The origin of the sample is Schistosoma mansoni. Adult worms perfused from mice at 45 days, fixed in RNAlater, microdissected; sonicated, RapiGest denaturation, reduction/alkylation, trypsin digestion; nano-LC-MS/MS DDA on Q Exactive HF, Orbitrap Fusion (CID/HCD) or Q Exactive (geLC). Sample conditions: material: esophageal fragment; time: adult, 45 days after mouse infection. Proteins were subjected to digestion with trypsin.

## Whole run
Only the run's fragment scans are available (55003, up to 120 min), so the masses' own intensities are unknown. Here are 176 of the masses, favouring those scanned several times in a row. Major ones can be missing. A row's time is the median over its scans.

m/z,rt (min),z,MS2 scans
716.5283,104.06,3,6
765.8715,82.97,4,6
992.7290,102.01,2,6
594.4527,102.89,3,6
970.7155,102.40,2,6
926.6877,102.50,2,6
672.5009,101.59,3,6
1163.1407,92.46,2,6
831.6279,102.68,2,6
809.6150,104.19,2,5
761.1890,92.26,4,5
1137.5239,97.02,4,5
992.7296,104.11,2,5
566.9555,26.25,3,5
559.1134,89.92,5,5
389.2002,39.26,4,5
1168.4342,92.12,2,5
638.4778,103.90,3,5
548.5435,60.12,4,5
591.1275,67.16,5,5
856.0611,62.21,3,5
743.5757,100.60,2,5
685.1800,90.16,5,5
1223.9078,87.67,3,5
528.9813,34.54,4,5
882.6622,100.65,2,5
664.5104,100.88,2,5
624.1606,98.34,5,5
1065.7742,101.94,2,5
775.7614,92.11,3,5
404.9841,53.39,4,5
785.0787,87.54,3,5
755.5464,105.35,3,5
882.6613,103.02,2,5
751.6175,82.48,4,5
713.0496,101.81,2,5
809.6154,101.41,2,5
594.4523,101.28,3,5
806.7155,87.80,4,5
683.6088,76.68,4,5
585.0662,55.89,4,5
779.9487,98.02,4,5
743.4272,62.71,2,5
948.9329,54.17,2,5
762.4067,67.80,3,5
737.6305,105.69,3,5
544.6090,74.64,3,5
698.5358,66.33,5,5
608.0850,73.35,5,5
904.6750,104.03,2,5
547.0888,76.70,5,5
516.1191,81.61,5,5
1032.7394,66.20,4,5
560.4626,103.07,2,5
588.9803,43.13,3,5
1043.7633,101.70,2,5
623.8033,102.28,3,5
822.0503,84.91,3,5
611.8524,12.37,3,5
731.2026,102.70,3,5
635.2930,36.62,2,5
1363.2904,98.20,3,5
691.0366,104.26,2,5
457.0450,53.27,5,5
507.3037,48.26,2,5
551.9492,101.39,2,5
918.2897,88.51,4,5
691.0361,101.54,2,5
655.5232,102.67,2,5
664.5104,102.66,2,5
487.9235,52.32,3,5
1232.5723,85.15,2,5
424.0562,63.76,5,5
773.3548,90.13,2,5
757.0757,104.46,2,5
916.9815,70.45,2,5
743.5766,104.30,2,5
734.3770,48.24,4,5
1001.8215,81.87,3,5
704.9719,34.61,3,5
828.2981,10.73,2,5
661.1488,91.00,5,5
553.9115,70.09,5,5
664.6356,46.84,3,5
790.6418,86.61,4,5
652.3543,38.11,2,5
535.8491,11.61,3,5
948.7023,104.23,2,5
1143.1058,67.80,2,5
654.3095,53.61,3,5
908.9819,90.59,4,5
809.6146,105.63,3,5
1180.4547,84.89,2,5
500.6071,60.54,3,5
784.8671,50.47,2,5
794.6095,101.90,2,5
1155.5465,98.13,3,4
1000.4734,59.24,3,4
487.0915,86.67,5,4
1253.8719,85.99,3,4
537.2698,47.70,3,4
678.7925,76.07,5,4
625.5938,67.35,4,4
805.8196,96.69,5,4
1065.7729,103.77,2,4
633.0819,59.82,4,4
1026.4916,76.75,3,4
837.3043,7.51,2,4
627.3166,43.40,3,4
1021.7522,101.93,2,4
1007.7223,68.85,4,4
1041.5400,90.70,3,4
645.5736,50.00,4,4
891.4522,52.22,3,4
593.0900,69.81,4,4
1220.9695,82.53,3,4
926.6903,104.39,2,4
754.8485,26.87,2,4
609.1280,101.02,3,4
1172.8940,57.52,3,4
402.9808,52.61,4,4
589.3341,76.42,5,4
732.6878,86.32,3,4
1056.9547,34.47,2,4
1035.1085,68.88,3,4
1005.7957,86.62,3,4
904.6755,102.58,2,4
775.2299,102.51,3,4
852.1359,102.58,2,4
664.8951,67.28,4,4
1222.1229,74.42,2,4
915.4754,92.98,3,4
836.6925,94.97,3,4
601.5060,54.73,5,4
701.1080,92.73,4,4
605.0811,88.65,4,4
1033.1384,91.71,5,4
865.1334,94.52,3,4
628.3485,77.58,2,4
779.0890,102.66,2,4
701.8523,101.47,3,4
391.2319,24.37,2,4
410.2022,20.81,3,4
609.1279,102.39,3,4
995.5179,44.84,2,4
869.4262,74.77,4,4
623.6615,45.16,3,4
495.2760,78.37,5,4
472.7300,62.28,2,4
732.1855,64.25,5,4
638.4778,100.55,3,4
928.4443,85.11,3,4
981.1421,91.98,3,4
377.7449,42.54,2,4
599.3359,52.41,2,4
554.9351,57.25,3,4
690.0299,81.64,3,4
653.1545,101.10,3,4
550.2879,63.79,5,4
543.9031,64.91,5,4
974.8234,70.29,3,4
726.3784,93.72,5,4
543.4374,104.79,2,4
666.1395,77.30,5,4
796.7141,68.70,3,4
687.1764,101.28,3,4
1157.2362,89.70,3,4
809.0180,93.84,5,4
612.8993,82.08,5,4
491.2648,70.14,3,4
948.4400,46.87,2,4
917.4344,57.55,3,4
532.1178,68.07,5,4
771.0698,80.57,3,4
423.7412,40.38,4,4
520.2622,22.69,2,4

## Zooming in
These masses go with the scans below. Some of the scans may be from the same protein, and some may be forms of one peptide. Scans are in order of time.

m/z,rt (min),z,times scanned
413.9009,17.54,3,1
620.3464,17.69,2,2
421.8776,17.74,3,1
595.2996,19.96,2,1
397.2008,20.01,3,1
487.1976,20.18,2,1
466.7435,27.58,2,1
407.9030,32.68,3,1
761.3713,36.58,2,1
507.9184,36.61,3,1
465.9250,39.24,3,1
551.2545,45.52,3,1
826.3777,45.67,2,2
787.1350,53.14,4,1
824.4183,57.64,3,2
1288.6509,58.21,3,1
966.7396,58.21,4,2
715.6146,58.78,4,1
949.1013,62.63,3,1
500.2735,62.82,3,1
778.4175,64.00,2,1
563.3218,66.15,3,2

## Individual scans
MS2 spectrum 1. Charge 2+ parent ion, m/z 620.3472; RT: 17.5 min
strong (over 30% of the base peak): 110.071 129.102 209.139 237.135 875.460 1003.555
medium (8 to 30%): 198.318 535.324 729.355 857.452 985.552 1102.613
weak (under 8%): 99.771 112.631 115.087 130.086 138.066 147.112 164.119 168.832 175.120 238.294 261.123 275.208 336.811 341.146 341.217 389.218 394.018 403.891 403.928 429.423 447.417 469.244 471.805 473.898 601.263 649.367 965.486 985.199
Peaks accounted for: 110.071 is H immonium; 129.102 is y1-H2O; 130.086 is y1-NH3; 147.112 is y1; 209.139 is a2; 237.135 is b2; 261.123 is internal PY; 275.208 is y2; 341.146 is internal PEN; 389.218 is internal PYK; 469.244 is internal KPEN; 535.324 is y4; 601.263 is internal PENPY; 649.367 is y5; 729.355 is internal PENPYK; 857.452 is y7-H2O; 875.460 is y7; 965.486 is b8; 985.552 is y8-H2O; 1003.555 is y8
Possible peptides:
  HVKPENPYKK 0.99

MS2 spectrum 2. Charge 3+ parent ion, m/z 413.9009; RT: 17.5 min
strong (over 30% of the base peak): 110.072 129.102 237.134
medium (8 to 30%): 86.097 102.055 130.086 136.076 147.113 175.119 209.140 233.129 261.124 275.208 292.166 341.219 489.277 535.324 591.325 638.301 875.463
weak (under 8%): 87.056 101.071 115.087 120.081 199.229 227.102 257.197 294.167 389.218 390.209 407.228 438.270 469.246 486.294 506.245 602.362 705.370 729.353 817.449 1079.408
The same neutral mass as scan 1, in a different charge state and at about the same time. The peaks in common include that scan's b2, y1, y2, y4 and y7.
Peaks accounted for: 87.056 is N immonium; 102.055 is E immonium; 110.072 is H immonium; 129.102 is y1-H2O; 130.086 is y1-NH3; 136.076 is Y immonium; 147.113 is y1; 209.140 is a2; 227.102 is internal PE; 233.129 is internal PY-CO; 237.134 is b2; 257.197 is y2-H2O; 261.124 is internal PY; 275.208 is y2; 292.166 is internal YK; 389.218 is internal PYK; 438.270 is y3; 535.324 is y4; 591.325 is b5; 705.370 is b6; 729.353 is internal PENPYK; 875.463 is y7
Possible peptides:
  HVKPENPYKK 0.99

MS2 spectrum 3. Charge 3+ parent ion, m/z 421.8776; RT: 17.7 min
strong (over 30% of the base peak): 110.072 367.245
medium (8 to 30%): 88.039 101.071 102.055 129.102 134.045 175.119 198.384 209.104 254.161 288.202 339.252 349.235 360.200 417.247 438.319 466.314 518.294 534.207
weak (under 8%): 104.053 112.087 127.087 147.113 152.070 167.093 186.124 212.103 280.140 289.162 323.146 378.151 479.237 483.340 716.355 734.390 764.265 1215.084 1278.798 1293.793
Peaks accounted for: 88.039 is D immonium; 101.071 is Q immonium; 110.072 is H immonium; 112.087 is R-NH3 immonium; 134.045 is y1; 175.119 is b3-H2O 2+; 254.161 is b2; 323.146 is internal GHQ; 339.252 is a3; 349.235 is b3-H2O; 367.245 is b3; 438.319 is a4; 466.314 is b4; 734.390 is b8-NH3
Possible peptides:
  RPLVNGGGHQND 0.90

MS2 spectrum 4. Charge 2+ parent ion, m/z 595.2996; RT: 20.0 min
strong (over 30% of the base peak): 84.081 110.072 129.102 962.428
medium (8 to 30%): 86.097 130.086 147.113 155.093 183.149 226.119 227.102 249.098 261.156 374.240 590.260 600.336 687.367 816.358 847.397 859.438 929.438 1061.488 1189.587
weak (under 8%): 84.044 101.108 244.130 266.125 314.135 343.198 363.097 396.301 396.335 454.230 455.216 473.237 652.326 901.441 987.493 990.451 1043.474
Peaks accounted for: 84.044 is E-H2O immonium; 84.081 is K-NH3 immonium; 86.097 is L/I immonium; 101.108 is a1; 129.102 is y1-H2O; 130.086 is y1-NH3; 147.113 is y1; 244.130 is y2-NH3; 261.156 is y2; 314.135 is internal SPE; 343.198 is b3; 363.097 is internal DC[Carbamidomethyl]S; 374.240 is y3; 454.230 is internal PELN; 590.260 is b5; 600.336 is y5; 687.367 is y6; 816.358 is b7; 847.397 is y7; 901.441 is a8; 929.438 is b8; 962.428 is y8; 1043.474 is b9; 1061.488 is y9; 1189.587 is parent
Possible peptides:
  KVDC[Carbamidomethyl]SPELNK 0.99

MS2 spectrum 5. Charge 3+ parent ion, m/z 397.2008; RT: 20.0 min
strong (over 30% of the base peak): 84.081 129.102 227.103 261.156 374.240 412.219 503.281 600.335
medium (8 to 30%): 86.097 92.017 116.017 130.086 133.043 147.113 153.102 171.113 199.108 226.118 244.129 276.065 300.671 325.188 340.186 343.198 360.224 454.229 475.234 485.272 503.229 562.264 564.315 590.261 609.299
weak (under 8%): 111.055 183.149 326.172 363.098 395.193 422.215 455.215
Same neutral mass as scan 4, at another charge and at about the same time. The peaks in common include that scan's b3, b5, y1, y2, y3 and y5.
Peaks accounted for: 84.081 is K-NH3 immonium; 86.097 is L/I immonium; 129.102 is y1-H2O; 130.086 is y1-NH3; 133.043 is C(cam) immonium; 147.113 is y1; 199.108 is internal PE-CO; 227.103 is internal PE; 244.129 is y2-NH3; 261.156 is y2; 276.065 is internal DC[Carbamidomethyl]; 300.671 is y5 2+; 325.188 is b3-H2O; 326.172 is b3-NH3; 340.186 is internal PEL; 343.198 is b3; 363.098 is internal DC[Carbamidomethyl]S; 374.240 is y3; 454.229 is internal PELN; 475.234 is a4; 485.272 is y4-H2O; 503.229 is b4; 503.281 is y4; 562.264 is a5; 590.261 is b5; 600.335 is y5
Possible peptides:
  KVDC[Carbamidomethyl]SPELNK 0.99

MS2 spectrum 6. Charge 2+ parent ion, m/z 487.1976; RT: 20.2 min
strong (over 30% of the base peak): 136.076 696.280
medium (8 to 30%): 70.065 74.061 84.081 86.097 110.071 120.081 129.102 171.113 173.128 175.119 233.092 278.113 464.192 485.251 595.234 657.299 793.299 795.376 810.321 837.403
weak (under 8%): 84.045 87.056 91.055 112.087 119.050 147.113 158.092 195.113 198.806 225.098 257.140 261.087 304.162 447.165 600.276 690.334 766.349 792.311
Peaks accounted for: 74.061 is T immonium; 84.045 is E-H2O immonium; 87.056 is N immonium; 112.087 is R-NH3 immonium; 136.076 is Y immonium; 158.092 is y1-NH3; 175.119 is y1; 261.087 is b2-NH3; 278.113 is b2; 304.162 is y2; 447.165 is y3-NH3; 464.192 is y3; 595.234 is y4; 696.280 is y5; 792.311 is y6-H2O; 793.299 is y6-NH3; 810.321 is y6
Possible peptides:
  YNTMC[Carbamidomethyl]ER 0.99

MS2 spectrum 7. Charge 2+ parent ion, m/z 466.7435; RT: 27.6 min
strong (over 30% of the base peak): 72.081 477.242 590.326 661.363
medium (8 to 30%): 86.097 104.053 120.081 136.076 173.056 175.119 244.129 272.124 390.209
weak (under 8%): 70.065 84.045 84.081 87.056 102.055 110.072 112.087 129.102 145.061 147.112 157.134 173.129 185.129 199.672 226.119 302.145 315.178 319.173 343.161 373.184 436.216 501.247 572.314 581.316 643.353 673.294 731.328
Peaks accounted for: 72.081 is V immonium; 86.097 is L/I immonium; 112.087 is R-NH3 immonium; 145.061 is a2; 157.134 is internal AL-CO; 173.056 is b2; 175.119 is y1; 185.129 is internal AL; 244.129 is a3; 272.124 is b3; 302.145 is y3-NH3; 319.173 is y3; 343.161 is b4; 373.184 is y4-NH3; 390.209 is y4; 477.242 is y5; 572.314 is y6-H2O; 590.326 is y6; 643.353 is y7-H2O; 661.363 is y7
Possible peptides:
  DGVALSAGSR 0.99

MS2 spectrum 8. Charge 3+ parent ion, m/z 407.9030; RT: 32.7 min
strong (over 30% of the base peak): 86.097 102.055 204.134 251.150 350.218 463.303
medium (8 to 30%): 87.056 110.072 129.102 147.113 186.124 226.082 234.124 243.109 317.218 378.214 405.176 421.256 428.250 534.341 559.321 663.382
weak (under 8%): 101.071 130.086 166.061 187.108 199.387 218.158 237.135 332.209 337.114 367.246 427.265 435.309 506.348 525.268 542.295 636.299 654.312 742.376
Peaks accounted for: 86.097 is L/I immonium; 87.056 is N immonium; 101.071 is Q immonium; 102.055 is E immonium; 110.072 is H immonium; 129.102 is y1-H2O; 130.086 is y1-NH3; 147.113 is y1; 186.124 is y2-H2O; 187.108 is y2-NH3; 204.134 is y2; 237.135 is internal HV; 243.109 is internal NQ; 251.150 is b2; 317.218 is y3; 332.209 is b3-H2O; 350.218 is b3; 421.256 is internal HVIA; 427.265 is y4-H2O; 428.250 is y4-NH3; 435.309 is a4; 463.303 is b4; 506.348 is a5; 534.341 is b5; 542.295 is y5-NH3; 559.321 is y5; 663.382 is b6; 742.376 is y7-NH3
Possible peptides:
  LHVIAENQLGK 0.99

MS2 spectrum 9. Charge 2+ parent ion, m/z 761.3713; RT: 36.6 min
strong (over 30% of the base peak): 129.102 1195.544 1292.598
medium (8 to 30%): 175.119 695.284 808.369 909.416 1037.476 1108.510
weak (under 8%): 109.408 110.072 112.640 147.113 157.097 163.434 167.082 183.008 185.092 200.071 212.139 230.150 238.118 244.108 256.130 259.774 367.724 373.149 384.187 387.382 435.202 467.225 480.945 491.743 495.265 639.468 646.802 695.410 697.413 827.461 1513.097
Peaks accounted for: 157.097 is internal PS-CO; 167.082 is internal PS-H2O; 175.119 is y1; 185.092 is internal PS; 212.139 is b2-H2O; 230.150 is b2; 238.118 is internal PSA-H2O; 256.130 is internal PSA; 384.187 is internal PSAQ; 435.202 is y3; 646.802 is y11 2+; 695.284 is y5; 808.369 is y6; 827.461 is b8; 909.416 is y7; 1037.476 is y8; 1108.510 is y9; 1195.544 is y10; 1292.598 is y11
Possible peptides:
  TKPSAQTIMEMER 0.99

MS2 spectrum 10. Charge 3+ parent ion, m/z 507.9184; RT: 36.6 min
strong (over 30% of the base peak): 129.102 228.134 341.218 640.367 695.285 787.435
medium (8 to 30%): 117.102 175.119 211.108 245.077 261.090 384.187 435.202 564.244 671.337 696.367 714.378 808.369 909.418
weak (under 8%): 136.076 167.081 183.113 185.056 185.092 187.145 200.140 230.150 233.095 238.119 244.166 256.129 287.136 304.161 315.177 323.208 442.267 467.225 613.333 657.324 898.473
The same neutral mass as scan 9, at another charge and at about the same time. The peaks in common include scan 9's b2, y1, y3, y5, y6 and y7.
Peaks accounted for: 175.119 is y1; 230.150 is b2; 238.119 is internal PSA-H2O; 256.129 is internal PSA; 287.136 is y2-NH3; 304.161 is y2; 384.187 is internal PSAQ; 435.202 is y3; 564.244 is y4; 613.333 is b6; 695.285 is y5; 696.367 is b7-H2O; 714.378 is b7; 808.369 is y6; 909.418 is y7
Possible peptides:
  TKPSAQTIMEMER 0.99

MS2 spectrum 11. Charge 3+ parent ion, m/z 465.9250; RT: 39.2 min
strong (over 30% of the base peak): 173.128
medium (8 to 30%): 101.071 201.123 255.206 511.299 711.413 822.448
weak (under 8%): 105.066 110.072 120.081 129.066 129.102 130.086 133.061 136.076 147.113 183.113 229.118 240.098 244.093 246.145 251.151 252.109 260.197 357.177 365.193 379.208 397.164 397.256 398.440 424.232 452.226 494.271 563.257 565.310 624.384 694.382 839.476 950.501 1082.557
Peaks accounted for: 101.071 is Q immonium; 110.072 is H immonium; 129.102 is y1-H2O; 130.086 is y1-NH3; 147.113 is y1; 173.128 is a2; 183.113 is b2-H2O; 201.123 is b2; 229.118 is internal LD; 244.093 is internal DQ; 251.151 is internal HL; 252.109 is internal NH; 260.197 is y2; 357.177 is internal LDQ; 365.193 is internal INH; 397.256 is y3; 452.226 is internal SINH; 494.271 is y4-NH3; 511.299 is y4; 624.384 is y5; 694.382 is y6-NH3; 711.413 is y6; 822.448 is y7-NH3; 839.476 is y7; 950.501 is y8-NH3; 1082.557 is y9
Possible peptides:
  SILDQQSINHLK 0.99

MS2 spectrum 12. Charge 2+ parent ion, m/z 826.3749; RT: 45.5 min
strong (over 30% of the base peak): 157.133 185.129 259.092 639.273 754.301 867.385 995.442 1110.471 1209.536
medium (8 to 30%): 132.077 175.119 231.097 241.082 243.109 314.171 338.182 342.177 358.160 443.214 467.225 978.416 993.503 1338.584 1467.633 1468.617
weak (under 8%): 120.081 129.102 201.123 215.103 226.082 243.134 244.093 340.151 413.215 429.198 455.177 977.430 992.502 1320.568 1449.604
Peaks accounted for: 157.133 is a2; 175.119 is y1; 185.129 is b2; 215.103 is internal VD; 231.097 is internal EE-CO; 241.082 is internal EE-H2O; 243.134 is internal IE; 244.093 is internal DQ; 259.092 is internal EE; 314.171 is b3; 338.182 is y2; 340.151 is internal EEV-H2O; 358.160 is internal EEV; 443.214 is b4; 467.225 is y3; 639.273 is y5; 754.301 is y6; 867.385 is y7; 977.430 is y8-H2O; 978.416 is y8-NH3; 995.442 is y8; 1110.471 is y9; 1209.536 is y10; 1320.568 is y11-H2O; 1338.584 is y11; 1449.604 is y12-H2O; 1467.633 is y12
Possible peptides:
  AIEEVDQLDGDEYR 0.99

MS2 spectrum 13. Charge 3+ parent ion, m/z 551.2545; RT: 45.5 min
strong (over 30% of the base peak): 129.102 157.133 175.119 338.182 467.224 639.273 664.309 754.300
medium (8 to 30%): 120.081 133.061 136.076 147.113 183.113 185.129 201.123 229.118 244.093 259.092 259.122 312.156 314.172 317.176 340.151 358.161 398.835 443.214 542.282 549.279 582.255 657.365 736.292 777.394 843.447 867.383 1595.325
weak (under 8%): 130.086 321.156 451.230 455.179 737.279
The same neutral mass as scan 12, at another charge and at about the same time. The peaks in common include that scan's b3, b4, y1, y2, y3, y5, y6 and y7.
Peaks accounted for: 136.076 is Y immonium; 157.133 is a2; 175.119 is y1; 185.129 is b2; 201.123 is internal EV-CO; 229.118 is internal EV; 244.093 is internal DQ; 259.092 is internal EE; 314.172 is b3; 321.156 is y2-NH3; 338.182 is y2; 340.151 is internal EEV-H2O; 358.161 is internal EEV; 443.214 is b4; 467.224 is y3; 542.282 is b5; 582.255 is y4; 639.273 is y5; 736.292 is y6-H2O; 737.279 is y6-NH3; 754.300 is y6; 867.383 is y7
Possible peptides:
  AIEEVDQLDGDEYR 0.99

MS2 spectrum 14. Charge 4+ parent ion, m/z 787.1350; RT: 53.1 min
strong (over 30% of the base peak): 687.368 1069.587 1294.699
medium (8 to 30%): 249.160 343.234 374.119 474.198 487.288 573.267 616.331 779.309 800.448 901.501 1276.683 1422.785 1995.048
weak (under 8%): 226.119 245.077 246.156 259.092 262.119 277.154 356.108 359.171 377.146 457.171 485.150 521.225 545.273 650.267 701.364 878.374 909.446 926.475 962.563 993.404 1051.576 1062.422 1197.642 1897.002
Peaks accounted for: 226.119 is internal PQ; 245.077 is internal ED; 249.160 is a2; 259.092 is internal EE; 262.119 is internal NF; 277.154 is b2; 343.234 is y3; 356.108 is internal EDE-H2O; 359.171 is internal PNF; 374.119 is internal EDE; 377.146 is internal NFD; 474.198 is internal PNFD; 487.288 is y5; 521.225 is b4; 573.267 is internal PNFDV; 616.331 is y6; 650.267 is b5; 687.368 is y7; 701.364 is internal PNFDVK; 779.309 is b6; 800.448 is y8; 878.374 is b7; 901.501 is y9; 993.404 is b8; 1051.576 is y11-H2O; 1062.422 is b9-H2O; 1069.587 is y11; 1197.642 is y12; 1276.683 is y13-H2O; 1294.699 is y13; 1422.785 is y14; 1995.048 is y19
Possible peptides:
  YIEDEEVDSAPNFDVKPQPATIAEGSPVK 0.99

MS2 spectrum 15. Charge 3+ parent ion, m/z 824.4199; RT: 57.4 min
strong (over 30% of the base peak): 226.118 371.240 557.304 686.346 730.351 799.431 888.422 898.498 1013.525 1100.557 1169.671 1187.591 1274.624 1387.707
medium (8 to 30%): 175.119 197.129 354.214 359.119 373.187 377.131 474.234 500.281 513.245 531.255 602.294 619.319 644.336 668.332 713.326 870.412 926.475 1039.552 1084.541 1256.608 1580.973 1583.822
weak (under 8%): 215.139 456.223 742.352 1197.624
Peaks accounted for: 175.119 is y1; 197.129 is internal PV; 226.118 is internal PQ; 354.214 is y3-NH3; 371.240 is y3; 373.187 is internal PQF; 377.131 is internal SSSD; 474.234 is internal PQFT; 500.281 is y4; 513.245 is b5-H2O; 531.255 is b5; 557.304 is y5; 602.294 is internal PQFTQ; 668.332 is y6-H2O; 686.346 is y6; 730.351 is internal PQFTQQ; 742.352 is b7-H2O; 799.431 is y7; 870.412 is b8-H2O; 888.422 is b8; 898.498 is y8; 1013.525 is y9; 1084.541 is b10; 1100.557 is y10; 1187.591 is y11; 1197.624 is b11; 1256.608 is y12-H2O; 1274.624 is y12; 1387.707 is y13; 1583.822 is y15
Possible peptides:
  SAPQFTQQPVISSSDVLEGEPVR 0.99

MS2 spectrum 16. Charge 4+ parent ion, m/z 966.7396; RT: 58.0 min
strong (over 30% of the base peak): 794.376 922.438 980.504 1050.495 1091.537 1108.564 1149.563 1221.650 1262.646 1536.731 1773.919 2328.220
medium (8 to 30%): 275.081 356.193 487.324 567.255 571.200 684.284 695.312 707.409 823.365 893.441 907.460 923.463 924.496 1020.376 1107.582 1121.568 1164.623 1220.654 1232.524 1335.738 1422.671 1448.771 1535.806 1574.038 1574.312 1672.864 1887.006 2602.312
Peaks accounted for: 275.081 is internal C[Carbamidomethyl]N; 356.193 is b4; 487.324 is y4; 707.409 is y6; 823.365 is b8; 922.438 is b9; 980.504 is y9; 1050.495 is b10; 1091.537 is y10-NH3; 1107.582 is y21-NH3 2+; 1108.564 is y10; 1121.568 is a11; 1149.563 is b11; 1164.623 is y22 2+; 1221.650 is y11; 1262.646 is b12; 1422.671 is b13; 1448.771 is y13; 1535.806 is y14; 1536.731 is b14; 1672.864 is y15; 1773.919 is y16; 1887.006 is y17; 2328.220 is y22; 2602.312 is y24
Possible peptides:
  AGQVESNHVQVLC[Carbamidomethyl]NPSASVITHSNLLQGSEGYNLIK 0.99

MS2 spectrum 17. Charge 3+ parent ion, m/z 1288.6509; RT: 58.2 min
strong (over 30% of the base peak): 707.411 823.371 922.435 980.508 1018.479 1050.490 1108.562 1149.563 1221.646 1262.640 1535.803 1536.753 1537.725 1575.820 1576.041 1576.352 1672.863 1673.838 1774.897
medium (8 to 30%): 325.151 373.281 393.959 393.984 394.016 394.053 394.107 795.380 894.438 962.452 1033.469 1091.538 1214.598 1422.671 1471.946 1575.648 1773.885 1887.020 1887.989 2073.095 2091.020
The same neutral mass as scan 16, at another charge and at about the same time. Shared peaks include scan 16's y6, y9, y10, y11, y14, y15, y16 and y17.
Peaks accounted for: 373.281 is y3; 707.411 is y6; 823.371 is b8; 894.438 is a9; 922.435 is b9; 980.508 is y9; 1033.469 is b10-NH3; 1050.490 is b10; 1091.538 is y10-NH3; 1108.562 is y10; 1149.563 is b11; 1221.646 is y11; 1262.640 is b12; 1422.671 is b13; 1535.803 is y14; 1672.863 is y15; 1773.885 is y16; 1887.020 is y17; 2073.095 is y19; 2091.020 is b20
Possible peptides:
  AGQVESNHVQVLC[Carbamidomethyl]NPSASVITHSNLLQGSEGYNLIK 0.90

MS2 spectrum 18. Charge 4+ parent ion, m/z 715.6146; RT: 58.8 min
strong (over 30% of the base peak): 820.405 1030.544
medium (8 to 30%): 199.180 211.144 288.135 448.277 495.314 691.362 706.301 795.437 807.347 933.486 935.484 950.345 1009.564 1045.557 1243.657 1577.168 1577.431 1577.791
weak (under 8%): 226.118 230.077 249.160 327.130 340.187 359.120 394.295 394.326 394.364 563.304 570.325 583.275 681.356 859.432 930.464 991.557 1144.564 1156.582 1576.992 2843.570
Peaks accounted for: 211.144 is internal PI; 226.118 is b3-H2O; 230.077 is internal ND; 288.135 is internal TW; 340.187 is internal EPI; 359.120 is internal NDE; 448.277 is y4; 563.304 is y5; 570.325 is b6; 583.275 is internal PIEQD; 691.362 is y6; 795.437 is b8; 820.405 is y7; 933.486 is y8; 991.557 is b10-H2O; 1009.564 is b10; 1030.544 is y9
Possible peptides:
  VSGKPTPQLTWYLNDEPIEQDSITK 0.90

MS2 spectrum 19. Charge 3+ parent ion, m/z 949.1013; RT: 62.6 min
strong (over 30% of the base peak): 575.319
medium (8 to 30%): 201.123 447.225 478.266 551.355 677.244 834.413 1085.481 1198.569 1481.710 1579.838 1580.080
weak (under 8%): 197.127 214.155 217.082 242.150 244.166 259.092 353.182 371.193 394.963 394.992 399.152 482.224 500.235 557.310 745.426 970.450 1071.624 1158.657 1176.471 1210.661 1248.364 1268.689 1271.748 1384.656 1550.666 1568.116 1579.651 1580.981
Peaks accounted for: 201.123 is internal TV; 214.155 is a2; 242.150 is b2; 259.092 is internal EE; 353.182 is b3-H2O; 371.193 is b3; 399.152 is internal PGED; 478.266 is y4; 482.224 is b4-H2O; 500.235 is b4; 557.310 is y5-H2O; 575.319 is y5; 677.244 is internal PGEDYD; 745.426 is y7; 1176.471 is b10
Possible peptides:
  QLEEPGEDYDYMTNSTVQGIPPSFK 0.90

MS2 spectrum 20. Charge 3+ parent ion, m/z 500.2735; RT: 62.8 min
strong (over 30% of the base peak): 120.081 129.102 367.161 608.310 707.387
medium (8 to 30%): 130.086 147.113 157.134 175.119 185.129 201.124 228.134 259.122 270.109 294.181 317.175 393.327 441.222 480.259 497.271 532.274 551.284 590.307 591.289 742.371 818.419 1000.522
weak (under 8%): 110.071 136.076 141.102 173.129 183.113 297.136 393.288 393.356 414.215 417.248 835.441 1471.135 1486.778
Peaks accounted for: 120.081 is F immonium; 129.102 is y1-H2O; 130.086 is y1-NH3; 147.113 is y1; 157.134 is a2; 185.129 is b2; 228.134 is internal QV; 270.109 is internal PGD; 294.181 is y2; 367.161 is internal PPGD; 414.215 is internal VQW; 480.259 is y3; 532.274 is y8 2+; 551.284 is b6; 590.307 is y4-H2O; 591.289 is y4-NH3; 608.310 is y4; 707.387 is y5; 818.419 is y6-NH3; 835.441 is y6
Possible peptides:
  IAPPGDLQVQWFK 0.99

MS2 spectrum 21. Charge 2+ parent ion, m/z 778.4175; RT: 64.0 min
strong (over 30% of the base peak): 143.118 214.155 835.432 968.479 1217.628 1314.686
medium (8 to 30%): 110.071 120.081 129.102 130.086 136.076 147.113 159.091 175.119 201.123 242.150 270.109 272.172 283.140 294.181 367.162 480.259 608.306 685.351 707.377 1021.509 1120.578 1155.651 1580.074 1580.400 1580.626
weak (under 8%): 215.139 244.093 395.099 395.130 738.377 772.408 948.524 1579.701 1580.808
Relative to scan 20, the neutral mass is about 57.02 Da heavier. The peaks in common include that scan's y1, y2, y3 and y5. Moved by the same mass: that scan's b2 to 242.150, b6 to 608.306.
Peaks accounted for: 120.081 is F immonium; 129.102 is y1-H2O; 130.086 is y1-NH3; 143.118 is a1; 147.113 is y1; 159.091 is W immonium; 214.155 is a2; 242.150 is b2; 270.109 is internal PGD; 294.181 is y2; 367.162 is internal PPGD; 480.259 is y3; 608.306 is b6; 707.377 is y5; 948.524 is b9; 1120.578 is y9; 1217.628 is y10; 1314.686 is y11
Possible peptides:
  [Carbamidomethyl]-IAPPGDLQVQWFK 0.75
  none of these 0.25

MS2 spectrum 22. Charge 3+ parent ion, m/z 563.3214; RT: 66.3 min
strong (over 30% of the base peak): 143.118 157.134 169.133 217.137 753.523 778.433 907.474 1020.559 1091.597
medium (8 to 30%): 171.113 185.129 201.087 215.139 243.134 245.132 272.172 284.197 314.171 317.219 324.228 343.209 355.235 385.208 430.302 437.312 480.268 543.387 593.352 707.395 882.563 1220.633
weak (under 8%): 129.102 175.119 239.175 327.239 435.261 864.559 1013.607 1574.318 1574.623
Peaks accounted for: 143.118 is a2; 157.134 is internal LA-CO; 171.113 is b2; 175.119 is y1; 185.129 is internal LA; 201.087 is internal EA; 215.139 is internal IE-CO; 243.134 is internal IE; 272.172 is y2; 284.197 is b3; 314.171 is internal AIE; 327.239 is a4; 343.209 is y3; 355.235 is b4; 385.208 is internal AIEA; 480.268 is y4; 593.352 is y5; 707.395 is y6; 778.433 is y7; 907.474 is y8; 1020.559 is y9; 1091.597 is y10; 1220.633 is y11
Possible peptides:
  GLLAIEAIEANLHAPR 0.99
Probable co-eluting peptide: LMEPILLLGK (2+, m/z 563.85): 245.132 is b2; 317.219 is y3; 430.302 is y4; 543.387 is y5; 753.523 is y7; 882.563 is y8; 1013.607 is y9

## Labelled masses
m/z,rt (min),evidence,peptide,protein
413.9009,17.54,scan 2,HVKPENPYKK,Putative titin (G4V6G9)
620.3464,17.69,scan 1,HVKPENPYKK,Putative titin (G4V6G9)
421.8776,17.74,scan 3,RPLVNGGGHQND,Putative titin (G4V6G9)
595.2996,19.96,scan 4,KVDC[Carbamidomethyl]SPELNK,Putative titin (G4V6G9)
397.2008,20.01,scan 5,KVDC[Carbamidomethyl]SPELNK,Putative titin (G4V6G9)
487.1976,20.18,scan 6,YNTMC[Carbamidomethyl]ER,Putative titin (G4V6G9)
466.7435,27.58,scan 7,DGVALSAGSR,Putative titin (G4V6G9)
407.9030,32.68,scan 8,LHVIAENQLGK,Putative titin (G4V6G9)
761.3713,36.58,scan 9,TKPSAQTIMEMER,Putative titin (G4V6G9)
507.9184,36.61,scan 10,TKPSAQTIMEMER,Putative titin (G4V6G9)
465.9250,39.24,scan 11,SILDQQSINHLK,Putative titin (G4V6G9)
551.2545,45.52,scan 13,AIEEVDQLDGDEYR,Putative titin (G4V6G9)
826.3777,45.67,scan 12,AIEEVDQLDGDEYR,Putative titin (G4V6G9)
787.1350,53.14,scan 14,YIEDEEVDSAPNFDVKPQPATIAEGSPVK,Putative titin (G4V6G9)
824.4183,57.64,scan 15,SAPQFTQQPVISSSDVLEGEPVR,Putative titin (G4V6G9)
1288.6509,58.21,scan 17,AGQVESNHVQVLC[Carbamidomethyl]NPSASVITHSNLLQGSEGYNLIK,Putative titin (G4V6G9)
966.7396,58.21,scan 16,AGQVESNHVQVLC[Carbamidomethyl]NPSASVITHSNLLQGSEGYNLIK,Putative titin (G4V6G9)
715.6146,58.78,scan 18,VSGKPTPQLTWYLNDEPIEQDSITK,Putative titin (G4V6G9)
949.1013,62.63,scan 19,QLEEPGEDYDYMTNSTVQGIPPSFK,Putative titin (G4V6G9)
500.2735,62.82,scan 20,IAPPGDLQVQWFK,Putative titin (G4V6G9)
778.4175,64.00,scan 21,[Carbamidomethyl]-IAPPGDLQVQWFK (uncertain),"Putative titin (G4V6G9), if the peptide is right"
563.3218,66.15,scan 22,GLLAIEAIEANLHAPR,Putative titin (G4V6G9)

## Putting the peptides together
- Scans 1, 2, 3, 4, 5, 6, 7, 8, 9, 10, 11, 12, 13, 14, 15, 16, 17, 18, 19, 20 and 22: 16 peptides of Putative titin (G4V6G9). These scans cover residues 44-73, 150-172, 256-292, 402-417, 511-589, 594-618, 642-652, 673-682, 688-697, 702-714 and 749-760 of its 760 residues. Scan 21 may belong here too.